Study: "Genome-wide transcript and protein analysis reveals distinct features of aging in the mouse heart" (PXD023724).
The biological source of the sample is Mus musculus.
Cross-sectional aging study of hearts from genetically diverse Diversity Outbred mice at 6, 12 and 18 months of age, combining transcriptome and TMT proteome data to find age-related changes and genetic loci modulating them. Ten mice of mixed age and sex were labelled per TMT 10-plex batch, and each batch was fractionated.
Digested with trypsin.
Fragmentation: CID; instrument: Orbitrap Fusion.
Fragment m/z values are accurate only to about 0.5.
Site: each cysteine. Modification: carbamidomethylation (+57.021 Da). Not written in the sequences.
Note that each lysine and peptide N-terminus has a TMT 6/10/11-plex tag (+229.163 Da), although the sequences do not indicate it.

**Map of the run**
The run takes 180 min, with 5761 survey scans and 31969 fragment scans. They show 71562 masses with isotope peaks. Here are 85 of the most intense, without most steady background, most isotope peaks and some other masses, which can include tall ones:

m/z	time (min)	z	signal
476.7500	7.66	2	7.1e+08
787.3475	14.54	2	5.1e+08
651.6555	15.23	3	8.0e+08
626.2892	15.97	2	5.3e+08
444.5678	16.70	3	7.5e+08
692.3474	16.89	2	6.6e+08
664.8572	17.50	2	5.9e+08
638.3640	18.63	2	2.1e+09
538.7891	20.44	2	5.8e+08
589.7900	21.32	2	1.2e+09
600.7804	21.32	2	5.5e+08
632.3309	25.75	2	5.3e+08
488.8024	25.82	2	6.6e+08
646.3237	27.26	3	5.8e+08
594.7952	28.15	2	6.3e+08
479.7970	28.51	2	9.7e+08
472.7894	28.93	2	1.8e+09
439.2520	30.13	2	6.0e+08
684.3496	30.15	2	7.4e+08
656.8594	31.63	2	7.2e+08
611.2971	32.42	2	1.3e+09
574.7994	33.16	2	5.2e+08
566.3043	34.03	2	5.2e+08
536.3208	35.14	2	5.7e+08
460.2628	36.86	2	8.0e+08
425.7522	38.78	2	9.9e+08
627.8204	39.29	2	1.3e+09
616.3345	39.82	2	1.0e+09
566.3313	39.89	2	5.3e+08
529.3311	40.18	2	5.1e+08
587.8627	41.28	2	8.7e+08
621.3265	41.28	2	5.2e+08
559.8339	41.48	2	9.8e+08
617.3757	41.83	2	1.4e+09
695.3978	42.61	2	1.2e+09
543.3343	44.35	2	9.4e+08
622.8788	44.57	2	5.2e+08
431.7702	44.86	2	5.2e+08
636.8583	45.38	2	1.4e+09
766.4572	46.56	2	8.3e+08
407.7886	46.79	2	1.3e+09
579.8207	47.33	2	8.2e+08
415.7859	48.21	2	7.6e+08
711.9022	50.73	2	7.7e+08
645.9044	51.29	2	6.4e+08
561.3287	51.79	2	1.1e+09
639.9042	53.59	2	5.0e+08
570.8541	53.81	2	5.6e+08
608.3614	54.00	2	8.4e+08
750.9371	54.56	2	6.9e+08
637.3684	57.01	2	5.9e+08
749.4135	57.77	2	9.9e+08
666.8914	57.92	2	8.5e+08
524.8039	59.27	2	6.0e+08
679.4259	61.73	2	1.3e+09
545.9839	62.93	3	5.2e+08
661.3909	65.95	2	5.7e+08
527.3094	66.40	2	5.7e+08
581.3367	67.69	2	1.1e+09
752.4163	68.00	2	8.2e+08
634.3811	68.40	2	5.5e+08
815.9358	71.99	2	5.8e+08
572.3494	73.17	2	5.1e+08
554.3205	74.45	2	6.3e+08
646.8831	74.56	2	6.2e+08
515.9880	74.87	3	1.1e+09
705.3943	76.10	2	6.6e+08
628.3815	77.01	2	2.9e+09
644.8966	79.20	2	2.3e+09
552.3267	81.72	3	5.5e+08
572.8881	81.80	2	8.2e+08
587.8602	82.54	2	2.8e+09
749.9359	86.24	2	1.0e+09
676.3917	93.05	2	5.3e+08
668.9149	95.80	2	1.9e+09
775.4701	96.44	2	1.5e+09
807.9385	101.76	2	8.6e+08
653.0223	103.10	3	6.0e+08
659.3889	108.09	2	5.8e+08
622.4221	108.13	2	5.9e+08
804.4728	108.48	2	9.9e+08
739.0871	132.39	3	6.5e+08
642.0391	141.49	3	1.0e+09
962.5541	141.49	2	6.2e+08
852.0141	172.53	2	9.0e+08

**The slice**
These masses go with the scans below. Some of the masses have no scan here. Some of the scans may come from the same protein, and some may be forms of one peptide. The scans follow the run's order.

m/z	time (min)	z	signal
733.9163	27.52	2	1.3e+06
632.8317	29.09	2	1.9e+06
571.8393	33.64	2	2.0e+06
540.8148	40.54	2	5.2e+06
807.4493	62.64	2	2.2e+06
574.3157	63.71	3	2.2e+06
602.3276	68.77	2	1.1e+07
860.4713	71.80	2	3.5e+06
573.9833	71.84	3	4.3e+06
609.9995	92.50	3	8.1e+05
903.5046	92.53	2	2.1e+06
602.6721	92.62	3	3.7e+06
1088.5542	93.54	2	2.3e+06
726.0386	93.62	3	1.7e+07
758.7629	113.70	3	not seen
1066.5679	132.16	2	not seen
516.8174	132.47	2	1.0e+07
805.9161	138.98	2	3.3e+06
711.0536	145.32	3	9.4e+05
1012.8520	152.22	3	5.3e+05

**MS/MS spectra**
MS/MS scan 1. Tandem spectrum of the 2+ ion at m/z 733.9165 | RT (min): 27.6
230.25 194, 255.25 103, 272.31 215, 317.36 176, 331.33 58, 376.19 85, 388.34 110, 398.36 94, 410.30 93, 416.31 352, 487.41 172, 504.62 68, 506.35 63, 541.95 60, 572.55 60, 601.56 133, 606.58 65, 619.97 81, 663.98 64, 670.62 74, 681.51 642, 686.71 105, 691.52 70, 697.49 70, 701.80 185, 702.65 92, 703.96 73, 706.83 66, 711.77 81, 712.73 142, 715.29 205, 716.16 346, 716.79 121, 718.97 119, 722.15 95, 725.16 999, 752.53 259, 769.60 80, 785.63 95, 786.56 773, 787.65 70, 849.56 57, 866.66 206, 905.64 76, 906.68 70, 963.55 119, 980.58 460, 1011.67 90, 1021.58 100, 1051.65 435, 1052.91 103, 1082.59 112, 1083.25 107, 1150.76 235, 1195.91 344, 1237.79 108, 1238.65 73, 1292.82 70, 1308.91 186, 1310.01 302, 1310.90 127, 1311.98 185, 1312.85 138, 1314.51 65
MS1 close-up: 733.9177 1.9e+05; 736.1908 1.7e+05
Annotation: 272.31 (y2 +PR), 681.51 (y6), 752.53 (y7 +A), 866.66 (y8 +N), 980.58 (y9 +N), 1051.65 (y10 +A), 1150.76 (y11 +V), 317.36 (b1 +S), 416.31 (b2 +V), 487.41 (b3 +A), 601.56 (b4 +N), 786.56 (b6 +NA), 1011.67 (b8 +PQ), 1082.59 (b9 +A), 1195.91 (b10 +L), 1292.82 (b11 +P), 255.25 (y2-NH3), 849.56 (y8-NH3), 398.36 (b2-H2O), 697.49 (b5-H2O), 769.60 (b6-NH3), 388.34 (a2), 725.16 (prec-H2O++), 787.65 (b6 iso1)
Assignment: SVANNAPQALPR - high

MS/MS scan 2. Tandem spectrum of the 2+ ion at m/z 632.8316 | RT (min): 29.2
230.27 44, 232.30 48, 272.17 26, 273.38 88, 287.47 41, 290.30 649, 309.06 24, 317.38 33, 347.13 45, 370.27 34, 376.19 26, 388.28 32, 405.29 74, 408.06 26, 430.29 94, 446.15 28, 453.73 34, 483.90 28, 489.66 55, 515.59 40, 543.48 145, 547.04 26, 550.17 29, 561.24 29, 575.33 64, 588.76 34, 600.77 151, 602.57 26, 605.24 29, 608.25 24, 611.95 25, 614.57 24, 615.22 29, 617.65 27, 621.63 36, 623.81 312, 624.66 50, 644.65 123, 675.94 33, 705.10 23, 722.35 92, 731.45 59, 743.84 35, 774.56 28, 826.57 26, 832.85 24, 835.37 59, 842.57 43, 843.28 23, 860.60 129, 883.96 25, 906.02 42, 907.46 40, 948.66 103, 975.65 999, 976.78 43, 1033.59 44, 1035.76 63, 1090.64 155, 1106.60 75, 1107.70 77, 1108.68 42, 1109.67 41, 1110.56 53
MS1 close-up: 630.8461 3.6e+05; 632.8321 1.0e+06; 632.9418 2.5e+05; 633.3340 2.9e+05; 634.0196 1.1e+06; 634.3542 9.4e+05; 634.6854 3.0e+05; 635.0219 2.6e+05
Annotation: 290.30 (y2 +DR), 405.29 (y3 +D), 722.35 (y6 +TSE), 835.37 (y7 +L), 948.66 (y8 +L), 317.38 (b1 +S), 430.29 (b2 +L), 543.48 (b3 +L), 644.65 (b4 +T), 731.45 (b5 +S), 860.60 (b6 +E), 975.65 (b7 +D), 1090.64 (b8 +D), 272.17 (y2-H2O), 273.38 (y2-NH3), 388.28 (y3-NH3), 842.57 (b6-H2O), 515.59 (a3), 623.81 (prec-H2O++), 976.78 (b7 iso1)
Assignment: SLLTSEDDR - high

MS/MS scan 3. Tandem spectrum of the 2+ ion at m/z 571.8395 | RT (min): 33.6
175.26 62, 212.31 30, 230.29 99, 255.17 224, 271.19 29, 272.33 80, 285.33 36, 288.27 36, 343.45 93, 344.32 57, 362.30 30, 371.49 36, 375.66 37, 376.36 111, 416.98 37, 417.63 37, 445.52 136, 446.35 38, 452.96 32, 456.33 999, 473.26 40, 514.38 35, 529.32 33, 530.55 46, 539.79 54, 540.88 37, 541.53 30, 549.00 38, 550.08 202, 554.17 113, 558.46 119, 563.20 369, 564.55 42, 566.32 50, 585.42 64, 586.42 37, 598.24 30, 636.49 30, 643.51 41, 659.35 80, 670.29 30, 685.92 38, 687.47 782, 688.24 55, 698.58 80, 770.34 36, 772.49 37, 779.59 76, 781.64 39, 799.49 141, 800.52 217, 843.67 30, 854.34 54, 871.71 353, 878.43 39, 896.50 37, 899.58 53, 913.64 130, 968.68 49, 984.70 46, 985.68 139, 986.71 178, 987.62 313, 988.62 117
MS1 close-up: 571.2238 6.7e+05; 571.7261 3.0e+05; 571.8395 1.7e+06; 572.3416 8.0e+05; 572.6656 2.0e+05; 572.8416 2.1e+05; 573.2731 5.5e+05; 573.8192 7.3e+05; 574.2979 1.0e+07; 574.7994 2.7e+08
Annotation: 175.26 (y1 +R), 272.33 (y2 +P), 343.45 (y3 +A), 456.33 (y4 +I), 585.42 (y5 +E), 698.58 (y6 +I), 799.49 (y7 +T), 445.52 (b2 +NT), 558.46 (b3 +I), 687.47 (b4 +E), 800.52 (b5 +I), 871.71 (b6 +A), 968.68 (b7 +P), 255.17 (y2-NH3), 781.64 (y7-H2O), 541.53 (b3-NH3), 530.55 (a3), 563.20 (prec-H2O++), 446.35 (b2 iso1)
Assignment: NTIEIAPR - high

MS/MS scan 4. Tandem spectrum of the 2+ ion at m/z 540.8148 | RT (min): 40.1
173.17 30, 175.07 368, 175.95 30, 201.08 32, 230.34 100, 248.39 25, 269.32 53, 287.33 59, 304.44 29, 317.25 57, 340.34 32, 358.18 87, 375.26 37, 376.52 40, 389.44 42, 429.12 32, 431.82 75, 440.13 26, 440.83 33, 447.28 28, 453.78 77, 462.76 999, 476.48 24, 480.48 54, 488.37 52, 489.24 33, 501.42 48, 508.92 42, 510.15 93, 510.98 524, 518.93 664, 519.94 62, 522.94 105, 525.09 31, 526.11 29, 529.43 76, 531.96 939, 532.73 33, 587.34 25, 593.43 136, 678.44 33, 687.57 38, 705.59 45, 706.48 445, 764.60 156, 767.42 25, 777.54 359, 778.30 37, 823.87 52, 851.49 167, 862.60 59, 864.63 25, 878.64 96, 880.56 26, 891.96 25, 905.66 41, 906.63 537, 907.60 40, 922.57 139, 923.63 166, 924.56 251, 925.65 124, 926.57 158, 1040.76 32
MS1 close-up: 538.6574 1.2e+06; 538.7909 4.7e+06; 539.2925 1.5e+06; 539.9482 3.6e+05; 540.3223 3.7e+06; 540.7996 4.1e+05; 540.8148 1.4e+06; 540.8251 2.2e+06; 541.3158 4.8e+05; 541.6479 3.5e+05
Annotation: 175.07 (y1 +R), 375.26 (y3 +AE), 488.37 (y4 +L), 764.60 (y6 +YL), 317.25 (b1 +S), 593.43 (b3 +YL), 706.48 (b4 +L), 777.54 (b5 +A), 906.63 (b6 +E), 358.18 (y3-NH3), 878.64 (a6), 531.96 (prec-H2O++), 907.60 (b6 iso1)
Assignment: SYLLAER - high

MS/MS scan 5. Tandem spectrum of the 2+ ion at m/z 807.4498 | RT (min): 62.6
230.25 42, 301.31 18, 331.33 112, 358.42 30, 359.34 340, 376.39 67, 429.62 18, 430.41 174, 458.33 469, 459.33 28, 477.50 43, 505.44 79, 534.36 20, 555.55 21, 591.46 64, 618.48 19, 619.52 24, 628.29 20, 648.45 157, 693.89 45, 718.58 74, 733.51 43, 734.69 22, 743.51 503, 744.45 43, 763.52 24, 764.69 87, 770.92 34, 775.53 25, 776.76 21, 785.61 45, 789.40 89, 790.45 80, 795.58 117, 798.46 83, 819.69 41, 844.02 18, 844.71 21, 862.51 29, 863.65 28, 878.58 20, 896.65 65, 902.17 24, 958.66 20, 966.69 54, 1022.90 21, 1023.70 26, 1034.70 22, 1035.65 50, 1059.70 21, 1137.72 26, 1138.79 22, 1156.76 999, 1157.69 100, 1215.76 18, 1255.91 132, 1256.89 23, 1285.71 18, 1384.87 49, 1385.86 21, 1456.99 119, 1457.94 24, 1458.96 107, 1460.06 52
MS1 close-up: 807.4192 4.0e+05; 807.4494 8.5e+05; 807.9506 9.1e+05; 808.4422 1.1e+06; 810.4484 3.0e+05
Annotation: 376.39 (y1 +K), 477.50 (y2 +T), 591.46 (y4 +GG), 648.45 (y5 +G), 795.58 (y6 +F), 896.65 (y7 +T), 1059.70 (y8 +Y), 1156.76 (y9 +P), 1255.91 (y10 +V), 359.34 (b1 +E), 458.33 (b2 +V), 555.55 (b3 +P), 718.58 (b4 +Y), 819.69 (b5 +T), 966.69 (b6 +F), 1023.70 (b7 +G), 1137.72 (b9 +GG), 358.42 (y1-H2O), 878.58 (y7-H2O), 331.33 (a1), 430.41 (a2), 798.46 (prec-H2O++), 459.33 (b2 iso1), 1157.69 (y9 iso1), 1256.89 (y10 iso1)
Assignment: EVPYTFGGGTK - high

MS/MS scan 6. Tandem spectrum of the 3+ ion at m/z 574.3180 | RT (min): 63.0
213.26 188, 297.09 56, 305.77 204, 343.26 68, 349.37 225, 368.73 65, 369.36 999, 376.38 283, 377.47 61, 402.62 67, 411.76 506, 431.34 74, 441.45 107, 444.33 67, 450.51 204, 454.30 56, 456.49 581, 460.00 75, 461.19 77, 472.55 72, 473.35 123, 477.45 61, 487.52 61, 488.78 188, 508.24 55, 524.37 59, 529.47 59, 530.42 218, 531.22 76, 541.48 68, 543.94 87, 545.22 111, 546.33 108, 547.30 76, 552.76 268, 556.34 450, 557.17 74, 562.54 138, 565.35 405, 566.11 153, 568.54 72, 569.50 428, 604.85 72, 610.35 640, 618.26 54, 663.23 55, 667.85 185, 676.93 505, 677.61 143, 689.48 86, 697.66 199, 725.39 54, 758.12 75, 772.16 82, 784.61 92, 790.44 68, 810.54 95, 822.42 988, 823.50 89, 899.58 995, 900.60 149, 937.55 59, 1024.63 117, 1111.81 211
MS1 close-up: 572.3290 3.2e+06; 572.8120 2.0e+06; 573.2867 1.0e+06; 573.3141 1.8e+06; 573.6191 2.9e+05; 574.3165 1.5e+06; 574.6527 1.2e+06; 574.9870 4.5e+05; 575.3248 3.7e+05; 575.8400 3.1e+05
Annotation: 369.36 (y3 +PPR), 610.35 (y6 +PGS), 305.77 (y6++), 725.39 (y7 +D), 822.42 (y8 +P), 411.76 (y8++), 937.55 (y9 +D), 1024.63 (y10 +S), 343.26 (b1 +I), 569.50 (b3 +LI), 697.66 (b4 +Q), 349.37 (b4++), 784.61 (b5 +S), 899.58 (b6 +D), 450.51 (b6++), 1111.81 (b8 +PD), 556.34 (b8++), 676.93 (b11++ +PGS), 541.48 (a3), 456.49 (y4 or b2), 823.50 (y8 iso1), 900.60 (b6 iso1)
Assignment: ILIQSDPDPGSPPR - high

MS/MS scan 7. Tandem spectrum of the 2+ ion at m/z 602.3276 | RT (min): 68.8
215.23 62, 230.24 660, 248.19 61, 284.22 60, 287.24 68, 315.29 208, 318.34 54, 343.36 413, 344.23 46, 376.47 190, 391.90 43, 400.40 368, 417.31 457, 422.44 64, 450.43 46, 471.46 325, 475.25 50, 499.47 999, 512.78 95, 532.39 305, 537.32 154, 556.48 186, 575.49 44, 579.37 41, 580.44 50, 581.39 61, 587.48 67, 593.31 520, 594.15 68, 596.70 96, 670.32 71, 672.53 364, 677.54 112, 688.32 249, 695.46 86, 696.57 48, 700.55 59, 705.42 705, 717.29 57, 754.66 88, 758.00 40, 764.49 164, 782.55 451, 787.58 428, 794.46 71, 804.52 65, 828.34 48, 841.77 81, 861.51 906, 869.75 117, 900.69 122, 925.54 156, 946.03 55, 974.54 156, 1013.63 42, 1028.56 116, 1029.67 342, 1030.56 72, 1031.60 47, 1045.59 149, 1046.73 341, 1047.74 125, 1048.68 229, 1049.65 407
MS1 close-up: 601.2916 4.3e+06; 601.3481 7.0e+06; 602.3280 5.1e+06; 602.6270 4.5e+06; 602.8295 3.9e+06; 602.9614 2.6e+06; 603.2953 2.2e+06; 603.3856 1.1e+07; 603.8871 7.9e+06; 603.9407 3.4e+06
Annotation: 705.42 (y5), 804.52 (y6 +V), 861.51 (y7 +G), 343.36 (b1 +I), 400.40 (b2 +G), 499.47 (b3 +V), 782.55 (b5 +PW), 1029.67 (b7 +SC), 688.32 (y5-NH3), 764.49 (b5-H2O), 315.29 (a1), 471.46 (a3), 593.31 (prec-H2O++), 1030.56 (b7 iso1)
Assignment: IGVPWSCR - high

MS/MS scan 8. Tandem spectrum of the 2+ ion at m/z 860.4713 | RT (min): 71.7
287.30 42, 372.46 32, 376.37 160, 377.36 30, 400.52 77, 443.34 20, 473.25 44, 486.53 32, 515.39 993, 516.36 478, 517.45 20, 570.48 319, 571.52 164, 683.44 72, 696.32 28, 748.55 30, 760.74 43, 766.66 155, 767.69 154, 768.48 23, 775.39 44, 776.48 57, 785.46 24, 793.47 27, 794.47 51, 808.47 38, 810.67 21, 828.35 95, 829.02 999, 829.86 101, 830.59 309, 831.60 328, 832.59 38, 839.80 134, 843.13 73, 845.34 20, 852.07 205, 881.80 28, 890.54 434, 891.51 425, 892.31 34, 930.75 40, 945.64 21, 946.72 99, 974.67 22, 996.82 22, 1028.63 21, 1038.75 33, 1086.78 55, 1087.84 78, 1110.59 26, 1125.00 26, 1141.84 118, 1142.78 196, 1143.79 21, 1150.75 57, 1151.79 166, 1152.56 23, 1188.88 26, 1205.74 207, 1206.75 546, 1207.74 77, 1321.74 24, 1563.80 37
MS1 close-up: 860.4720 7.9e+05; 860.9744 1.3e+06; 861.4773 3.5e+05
Annotation: 376.37 (y1 +K), 570.48 (y3 +PP), 683.44 (y4 +L), 830.59 (y5 +M[Oxidation]), 945.64 (y6 +N[Deamidated]), 1205.74 (y8 +PY), 287.30 (b1 +G), 515.39 (b3 +LD), 775.39 (b5 +PY), 890.54 (b6 +N[Deamidated]), 1150.75 (b8 +M[Oxidation]L), 372.46 (a2), 377.36 (y1 iso1)
Assignment: GLDPYN[Deamidated]M[Oxidation]LPPK - high

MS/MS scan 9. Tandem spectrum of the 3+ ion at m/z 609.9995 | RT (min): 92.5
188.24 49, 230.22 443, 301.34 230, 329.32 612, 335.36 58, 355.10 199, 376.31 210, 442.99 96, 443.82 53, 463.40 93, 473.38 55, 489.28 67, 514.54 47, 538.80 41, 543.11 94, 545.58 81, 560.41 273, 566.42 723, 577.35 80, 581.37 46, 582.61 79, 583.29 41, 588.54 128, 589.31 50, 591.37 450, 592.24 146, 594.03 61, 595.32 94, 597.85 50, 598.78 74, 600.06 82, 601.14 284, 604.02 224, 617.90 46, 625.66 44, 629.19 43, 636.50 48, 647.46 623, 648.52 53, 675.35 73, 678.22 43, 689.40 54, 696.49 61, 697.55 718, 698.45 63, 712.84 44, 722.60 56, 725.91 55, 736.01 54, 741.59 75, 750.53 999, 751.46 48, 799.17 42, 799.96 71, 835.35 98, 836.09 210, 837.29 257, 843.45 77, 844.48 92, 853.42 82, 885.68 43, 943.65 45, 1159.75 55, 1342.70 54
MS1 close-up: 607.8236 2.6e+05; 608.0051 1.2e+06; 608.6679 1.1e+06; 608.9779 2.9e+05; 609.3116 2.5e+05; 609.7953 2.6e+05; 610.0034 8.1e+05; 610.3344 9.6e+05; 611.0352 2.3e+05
Annotation: 376.31 (y1 +K), 463.40 (y2 +S), 560.41 (y3 +P), 647.46 (y4 +S), 566.42 (y8++), 750.53 (y12++), 329.32 (b1 +V), 697.55 (b5), 591.37 (b9++), 741.59 (y12-H2O++), 301.34 (a1), 604.02 (prec-H2O+++), 648.52 (y4 iso1), 698.45 (b5 iso1)
Assignment: VPVGDSFLDSPSK and a sodium ion in place of a proton (+21.982 Da), position not fixed by the fragments - fairly high

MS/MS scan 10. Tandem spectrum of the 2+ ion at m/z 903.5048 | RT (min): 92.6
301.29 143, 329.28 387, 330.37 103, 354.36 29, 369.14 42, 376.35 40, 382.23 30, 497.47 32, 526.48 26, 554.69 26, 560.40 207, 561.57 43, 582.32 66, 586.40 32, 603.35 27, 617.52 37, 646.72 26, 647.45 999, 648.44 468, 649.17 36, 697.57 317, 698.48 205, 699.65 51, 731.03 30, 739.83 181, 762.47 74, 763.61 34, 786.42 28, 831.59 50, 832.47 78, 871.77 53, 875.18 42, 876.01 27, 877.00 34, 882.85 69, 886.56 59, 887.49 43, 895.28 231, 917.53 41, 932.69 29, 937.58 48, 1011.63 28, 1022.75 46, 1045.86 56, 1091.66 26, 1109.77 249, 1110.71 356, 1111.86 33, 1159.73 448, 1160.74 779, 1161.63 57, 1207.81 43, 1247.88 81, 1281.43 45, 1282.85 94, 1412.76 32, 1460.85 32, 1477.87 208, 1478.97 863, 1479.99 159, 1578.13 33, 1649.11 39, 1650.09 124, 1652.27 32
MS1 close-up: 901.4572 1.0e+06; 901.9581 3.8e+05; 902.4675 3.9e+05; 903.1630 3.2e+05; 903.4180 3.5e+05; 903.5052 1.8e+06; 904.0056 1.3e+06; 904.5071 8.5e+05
Relative to scan 9, the neutral mass is about 21.98 Da lighter. Shared peaks include scan 9's b1, b5, y1, y3 and y4. Shifted by that mass, divided by the ion's charge: scan 9's y12++ to 739.83.
Annotation: 376.35 (y1 +K), 560.40 (y3 +PS), 647.45 (y4 +S), 762.47 (y5 +D), 1022.75 (y7 +FL), 1109.77 (y8 +S), 1477.87 (y12), 739.83 (y12++), 329.28 (b1 +V), 582.32 (b4 +PVG), 697.57 (b5 +D), 1159.73 (b9), 1091.66 (y8-H2O), 1460.85 (y12-NH3), 1412.76 (b12-H2O), 301.29 (a1), 497.47 (a3), 895.28 (prec-NH3++), 561.57 (y3 iso1), 648.44 (y4 iso1), 763.61 (y5 iso1)
Assignment: VPVGDSFLDSPSK - high

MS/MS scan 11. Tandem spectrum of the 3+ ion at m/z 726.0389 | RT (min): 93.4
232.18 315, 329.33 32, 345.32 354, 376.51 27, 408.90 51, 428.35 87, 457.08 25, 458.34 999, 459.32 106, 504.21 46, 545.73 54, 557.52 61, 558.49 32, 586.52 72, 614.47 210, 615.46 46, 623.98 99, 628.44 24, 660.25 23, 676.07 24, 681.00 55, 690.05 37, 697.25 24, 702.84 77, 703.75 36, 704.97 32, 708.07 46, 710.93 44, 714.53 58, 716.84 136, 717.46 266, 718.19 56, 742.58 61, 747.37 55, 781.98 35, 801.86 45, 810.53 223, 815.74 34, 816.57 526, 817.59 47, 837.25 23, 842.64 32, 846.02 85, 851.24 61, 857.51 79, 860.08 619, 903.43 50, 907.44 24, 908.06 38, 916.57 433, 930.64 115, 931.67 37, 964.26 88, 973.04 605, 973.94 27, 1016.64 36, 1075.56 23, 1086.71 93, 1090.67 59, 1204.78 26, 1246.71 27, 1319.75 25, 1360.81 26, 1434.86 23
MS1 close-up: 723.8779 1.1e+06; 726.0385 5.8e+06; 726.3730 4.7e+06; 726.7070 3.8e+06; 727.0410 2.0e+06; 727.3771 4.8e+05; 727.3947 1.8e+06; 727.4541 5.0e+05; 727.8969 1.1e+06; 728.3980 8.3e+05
Annotation: 232.18 (y2 +GR), 345.32 (y3 +L), 458.34 (y4 +L), 557.52 (y5 +V), 614.47 (y6 +G), 742.58 (y7 +Q), 857.51 (y8 +D), 1086.71 (y10 +ND), 1246.71 (y11 +C), 623.98 (y11++), 1360.81 (y12 +N), 681.00 (y12++), 329.33 (b1 +V), 428.35 (b2 +V), 586.52 (b4 +SA), 717.46 (b5 +M), 816.57 (b6 +V), 930.64 (b7 +N), 1090.67 (b8 +C), 1204.78 (b9 +N), 1319.75 (b10 +D), 1434.86 (b11 +D), 781.98 (b12++ +Q), 810.53 (b13++ +G), 860.08 (b14++ +V), 916.57 (b15++ +L), 973.04 (b16++ +L), 964.26 (b16-H2O++), 459.32 (y4 iso1), 615.46 (y6 iso1), 817.59 (b6 iso1), 931.67 (b7 iso1)
Assignment: VVSAMVNCNDDQGVLLGR - high

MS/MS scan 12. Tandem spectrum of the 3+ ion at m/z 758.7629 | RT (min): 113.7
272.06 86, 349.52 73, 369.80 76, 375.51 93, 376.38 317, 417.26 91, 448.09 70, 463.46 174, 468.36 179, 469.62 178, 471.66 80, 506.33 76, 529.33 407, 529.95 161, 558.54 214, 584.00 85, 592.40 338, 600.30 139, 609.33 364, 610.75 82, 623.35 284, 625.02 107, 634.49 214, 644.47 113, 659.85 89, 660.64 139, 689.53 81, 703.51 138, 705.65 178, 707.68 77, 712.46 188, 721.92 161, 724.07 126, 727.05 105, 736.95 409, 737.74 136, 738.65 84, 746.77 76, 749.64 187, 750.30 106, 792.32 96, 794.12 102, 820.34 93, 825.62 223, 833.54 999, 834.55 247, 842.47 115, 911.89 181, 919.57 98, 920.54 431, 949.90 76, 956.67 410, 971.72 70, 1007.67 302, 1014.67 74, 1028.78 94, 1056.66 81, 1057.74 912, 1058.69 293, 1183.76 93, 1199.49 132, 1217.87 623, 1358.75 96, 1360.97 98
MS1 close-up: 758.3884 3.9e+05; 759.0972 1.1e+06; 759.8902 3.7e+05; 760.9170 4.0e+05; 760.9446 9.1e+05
Annotation: 376.38 (y1 +K), 463.46 (y2 +S), 623.35 (y3 +C), 833.54 (y5 +PL), 920.54 (y6 +S), 1007.67 (y7 +S), 1217.87 (y9 +PI), 609.33 (y9++), 659.85 (y10++ +T), 558.54 (b4), 956.67 (b8), 1057.74 (b9 +T), 529.33 (b9++), 634.49 (b11++ +PI), 707.68 (y11-H2O++), 825.62 (b7-H2O), 712.46 (b13-H2O++), 834.55 (y5 iso1), 1058.69 (b9 iso1)
Assignment: GLASPTSITPISSPLCSK - high

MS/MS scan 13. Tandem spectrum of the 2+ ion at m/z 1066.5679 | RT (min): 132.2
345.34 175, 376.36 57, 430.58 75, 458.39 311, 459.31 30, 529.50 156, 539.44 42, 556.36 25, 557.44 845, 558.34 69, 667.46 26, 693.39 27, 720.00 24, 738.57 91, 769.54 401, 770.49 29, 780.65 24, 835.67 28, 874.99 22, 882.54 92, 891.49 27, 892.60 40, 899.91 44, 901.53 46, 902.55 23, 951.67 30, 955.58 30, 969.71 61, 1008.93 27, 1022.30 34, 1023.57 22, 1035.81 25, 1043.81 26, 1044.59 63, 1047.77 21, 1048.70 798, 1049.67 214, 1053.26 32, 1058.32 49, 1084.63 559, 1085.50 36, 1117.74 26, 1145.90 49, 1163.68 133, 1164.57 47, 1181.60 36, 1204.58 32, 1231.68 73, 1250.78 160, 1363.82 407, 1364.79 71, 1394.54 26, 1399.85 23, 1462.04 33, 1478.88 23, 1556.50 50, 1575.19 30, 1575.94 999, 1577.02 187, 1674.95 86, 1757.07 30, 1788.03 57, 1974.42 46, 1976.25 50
Annotation: 376.36 (y1 +K), 667.46 (y3 +QY), 738.57 (y4 +A), 901.53 (y5 +Y), 1048.70 (y6 +F), 1163.68 (y7 +N[Deamidated]), 1250.78 (y8 +S), 1363.82 (y9 +L), 1478.88 (y10 +D), 1575.94 (y11 +P), 1674.95 (y12 +V), 1788.03 (y13 +L), 345.34 (b1 +D), 458.39 (b2 +L), 557.44 (b3 +V), 769.54 (b5 +PD), 882.54 (b6 +L), 969.71 (b7 +S), 1084.63 (b8 +N[Deamidated]), 1231.68 (b9 +F), 1757.07 (b13), 951.67 (b7-H2O), 529.50 (a3), 459.31 (b2 iso1), 558.34 (b3 iso1), 770.49 (b5 iso1), 902.55 (y5 iso1), 1049.67 (y6 iso1), 1085.50 (b8 iso1), 1164.57 (y7 iso1), 1364.79 (y9 iso1), 1577.02 (y11 iso1)
Assignment: DLVPDLSN[Deamidated]FYAQYK - high

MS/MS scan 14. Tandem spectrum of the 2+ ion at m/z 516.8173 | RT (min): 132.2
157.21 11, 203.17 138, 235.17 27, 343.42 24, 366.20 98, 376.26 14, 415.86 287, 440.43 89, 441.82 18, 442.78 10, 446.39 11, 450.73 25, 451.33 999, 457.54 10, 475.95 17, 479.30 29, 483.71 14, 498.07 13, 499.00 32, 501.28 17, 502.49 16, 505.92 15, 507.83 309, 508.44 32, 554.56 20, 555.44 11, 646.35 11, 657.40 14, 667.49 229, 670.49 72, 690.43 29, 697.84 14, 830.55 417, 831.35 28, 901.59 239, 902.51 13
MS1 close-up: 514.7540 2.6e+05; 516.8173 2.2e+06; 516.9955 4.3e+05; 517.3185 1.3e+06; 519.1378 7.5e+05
Annotation: 203.17 (y2 +AI), 366.20 (y3 +Y), 479.30 (y4 +I), 690.43 (y6 +PN), 343.42 (b1 +I), 440.43 (b2 +P), 554.56 (b3 +N), 667.49 (b4 +I), 830.55 (b5 +Y), 901.59 (b6 +A), 507.83 (prec-H2O++), 831.35 (b5 iso1), 902.51 (b6 iso1)
Assignment: IPNIYAI - high

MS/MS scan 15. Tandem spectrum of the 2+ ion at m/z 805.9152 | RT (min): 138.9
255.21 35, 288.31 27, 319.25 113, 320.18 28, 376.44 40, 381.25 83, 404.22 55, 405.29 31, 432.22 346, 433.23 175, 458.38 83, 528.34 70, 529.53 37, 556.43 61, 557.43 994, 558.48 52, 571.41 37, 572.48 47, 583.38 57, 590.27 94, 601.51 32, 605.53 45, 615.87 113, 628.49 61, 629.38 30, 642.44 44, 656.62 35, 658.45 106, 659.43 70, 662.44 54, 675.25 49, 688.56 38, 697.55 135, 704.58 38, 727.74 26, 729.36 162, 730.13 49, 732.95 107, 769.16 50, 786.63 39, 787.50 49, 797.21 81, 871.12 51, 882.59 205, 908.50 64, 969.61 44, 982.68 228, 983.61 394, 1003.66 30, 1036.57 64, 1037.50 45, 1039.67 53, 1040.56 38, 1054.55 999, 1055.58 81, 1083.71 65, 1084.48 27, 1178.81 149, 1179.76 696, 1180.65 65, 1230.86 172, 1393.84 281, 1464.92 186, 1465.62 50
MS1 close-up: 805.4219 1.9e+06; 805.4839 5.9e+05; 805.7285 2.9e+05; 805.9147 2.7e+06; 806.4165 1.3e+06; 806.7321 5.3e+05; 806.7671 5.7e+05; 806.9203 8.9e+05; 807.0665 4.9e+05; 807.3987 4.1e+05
Against scan 13, the neutral mass is about 521.31 Da lighter. Recurring here: that scan's b2, b3, b6 and b7. Moved by the same mass: scan 13's y7 to 642.44 (y5 here), y8 to 729.36 (y6 here), y11 to 1054.55 (y9 here).
Annotation: 381.25 (y3 +YAQ), 528.34 (y4 +F), 642.44 (y5 +N), 729.36 (y6 +S), 1054.55 (y9 +PDL), 458.38 (b2 +DL), 557.43 (b3 +V), 882.59 (b6 +PDL), 969.61 (b7 +S), 1083.71 (b8 +N), 1230.86 (b9 +F), 1393.84 (b10 +Y), 1464.92 (b11 +A), 1036.57 (y9-H2O), 797.21 (prec-H2O++), 558.48 (b3 iso1), 1055.58 (y9 iso1)
Assignment: DLVPDLSNFYAQ - high

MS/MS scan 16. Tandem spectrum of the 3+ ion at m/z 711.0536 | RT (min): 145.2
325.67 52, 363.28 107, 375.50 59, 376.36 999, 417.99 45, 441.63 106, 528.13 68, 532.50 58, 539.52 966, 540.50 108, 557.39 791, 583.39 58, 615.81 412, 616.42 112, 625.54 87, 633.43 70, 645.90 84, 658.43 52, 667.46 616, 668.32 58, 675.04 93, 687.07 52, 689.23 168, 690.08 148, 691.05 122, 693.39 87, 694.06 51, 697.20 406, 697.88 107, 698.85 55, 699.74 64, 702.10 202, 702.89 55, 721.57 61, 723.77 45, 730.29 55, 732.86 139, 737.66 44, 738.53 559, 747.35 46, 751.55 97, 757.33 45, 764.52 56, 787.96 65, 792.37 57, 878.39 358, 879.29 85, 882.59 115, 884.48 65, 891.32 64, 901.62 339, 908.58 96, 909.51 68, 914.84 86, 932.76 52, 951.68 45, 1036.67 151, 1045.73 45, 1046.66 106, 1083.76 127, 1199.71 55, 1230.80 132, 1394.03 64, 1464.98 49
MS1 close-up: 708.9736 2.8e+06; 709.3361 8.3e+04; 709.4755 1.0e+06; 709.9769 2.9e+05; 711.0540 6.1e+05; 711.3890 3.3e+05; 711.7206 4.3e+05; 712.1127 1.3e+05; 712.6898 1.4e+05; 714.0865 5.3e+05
Compared with scan 13, the neutral mass is about 0.98 Da lighter. Shared peaks include scan 13's b3, b6, y1, y3, y4 and y5.
Annotation: 376.36 (y1 +K), 539.52 (y2 +Y), 667.46 (y3 +Q), 738.53 (y4 +A), 901.62 (y5 +Y), 625.54 (y8++ +SNF), 557.39 (b3 +DLV), 882.59 (b6 +PDL), 1083.76 (b8 +SN), 1230.80 (b9 +F), 615.81 (b9++), 697.20 (b10++ +Y), 1464.98 (b11 +A), 732.86 (b11++), 878.39 (b13++ +QY), 721.57 (y4-NH3), 751.55 (b5-H2O), 951.68 (b7-H2O), 540.50 (y2 iso1), 668.32 (y3 iso1)
Assignment: DLVPDLSNFYAQYK - high

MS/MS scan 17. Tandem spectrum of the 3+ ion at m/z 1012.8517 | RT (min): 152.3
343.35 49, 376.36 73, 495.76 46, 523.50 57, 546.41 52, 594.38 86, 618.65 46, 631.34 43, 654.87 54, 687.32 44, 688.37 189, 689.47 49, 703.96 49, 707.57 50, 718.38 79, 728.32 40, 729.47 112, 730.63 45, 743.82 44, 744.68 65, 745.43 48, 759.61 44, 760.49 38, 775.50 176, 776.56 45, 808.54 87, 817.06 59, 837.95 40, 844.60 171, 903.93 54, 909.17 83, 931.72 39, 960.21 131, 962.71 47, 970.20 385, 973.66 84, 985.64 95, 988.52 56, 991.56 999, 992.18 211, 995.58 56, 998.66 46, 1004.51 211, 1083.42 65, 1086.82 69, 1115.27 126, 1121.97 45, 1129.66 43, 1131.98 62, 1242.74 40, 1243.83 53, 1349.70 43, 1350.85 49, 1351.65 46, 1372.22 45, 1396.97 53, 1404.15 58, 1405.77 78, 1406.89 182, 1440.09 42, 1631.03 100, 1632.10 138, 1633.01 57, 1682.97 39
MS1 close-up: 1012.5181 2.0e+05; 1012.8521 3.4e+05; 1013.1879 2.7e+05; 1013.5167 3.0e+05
Annotation: 688.37 (y6), 775.50 (y7 +S), 931.72 (y9 +GV), 654.87 (y12++ +M[Oxidation]TE), 1405.77 (y13 +P), 1129.66 (b9), 1631.03 (b13), 988.52 (b16++ +PM[Oxidation]T), 689.47 (y6 iso1), 776.56 (y7 iso1)
Assignment: APGPVDAYEIQFIPM[Oxidation]TEGVSPPFTAR at M+1 - medium

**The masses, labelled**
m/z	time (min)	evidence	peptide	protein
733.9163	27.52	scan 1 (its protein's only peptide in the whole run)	SVANNAPQALPR	Pard3 (rests on one peptide)
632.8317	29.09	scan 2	SLLTSEDDR	Svil
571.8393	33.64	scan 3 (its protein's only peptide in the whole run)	NTIEIAPR	Mrpl21 (rests on one peptide)
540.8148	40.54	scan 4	SYLLAER	Tgm2
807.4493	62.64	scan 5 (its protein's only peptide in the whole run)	EVPYTFGGGTK	Ig kappa chain V-III region 50S10.1 (P03977) (rests on one peptide)
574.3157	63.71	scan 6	ILIQSDPDPGSPPR	Tnxb
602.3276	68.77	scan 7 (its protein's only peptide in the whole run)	IGVPWSCR	Rnls (rests on one peptide)
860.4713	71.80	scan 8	GLDPYN[Deamidated]M[Oxidation]LPPK	Cox5b
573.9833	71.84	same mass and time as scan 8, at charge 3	GLDPYN[Deamidated]M[Oxidation]LPPK	Cox5b
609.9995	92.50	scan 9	VPVGDSFLDSPSK plus a sodium ion in place of a proton (+21.982 Da), site not determined	Svil
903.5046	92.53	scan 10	VPVGDSFLDSPSK	Svil
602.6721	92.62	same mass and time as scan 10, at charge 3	VPVGDSFLDSPSK	Svil
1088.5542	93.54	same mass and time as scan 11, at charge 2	VVSAMVNCNDDQGVLLGR	Tgm2
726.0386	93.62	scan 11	VVSAMVNCNDDQGVLLGR	Tgm2
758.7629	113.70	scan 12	GLASPTSITPISSPLCSK	Svil
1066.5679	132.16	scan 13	DLVPDLSN[Deamidated]FYAQYK	Sdhb
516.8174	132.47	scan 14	IPNIYAI	Dld
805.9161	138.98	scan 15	DLVPDLSNFYAQ	Sdhb
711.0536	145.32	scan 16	DLVPDLSNFYAQYK	Sdhb
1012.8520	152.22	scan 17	APGPVDAYEIQFIPM[Oxidation]TEGVSPPFTAR at M+1 (uncertain)	Tnxb, if the peptide is right

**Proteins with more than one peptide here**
- Scans 2, 9, 10 and 12: 3 peptides of Supervillin (Svil, Q8K4L3). These scans cover residues 422-430, 1068-1080 and 1178-1195 of its 2170 residues.
- Scans 4 and 11: 2 peptides of Protein-glutamine gamma-glutamyltransferase 2 (Tgm2, P21981). These scans cover residues 223-240 and 573-579 of its 686 residues.
- Scans 13, 15 and 16: 2 peptides of Succinate dehydrogenase [ubiquinone] iron-sulfur subunit, mitochondrial (Sdhb, Q9CQA3). These scans cover residues 140-153 of its 282 residues.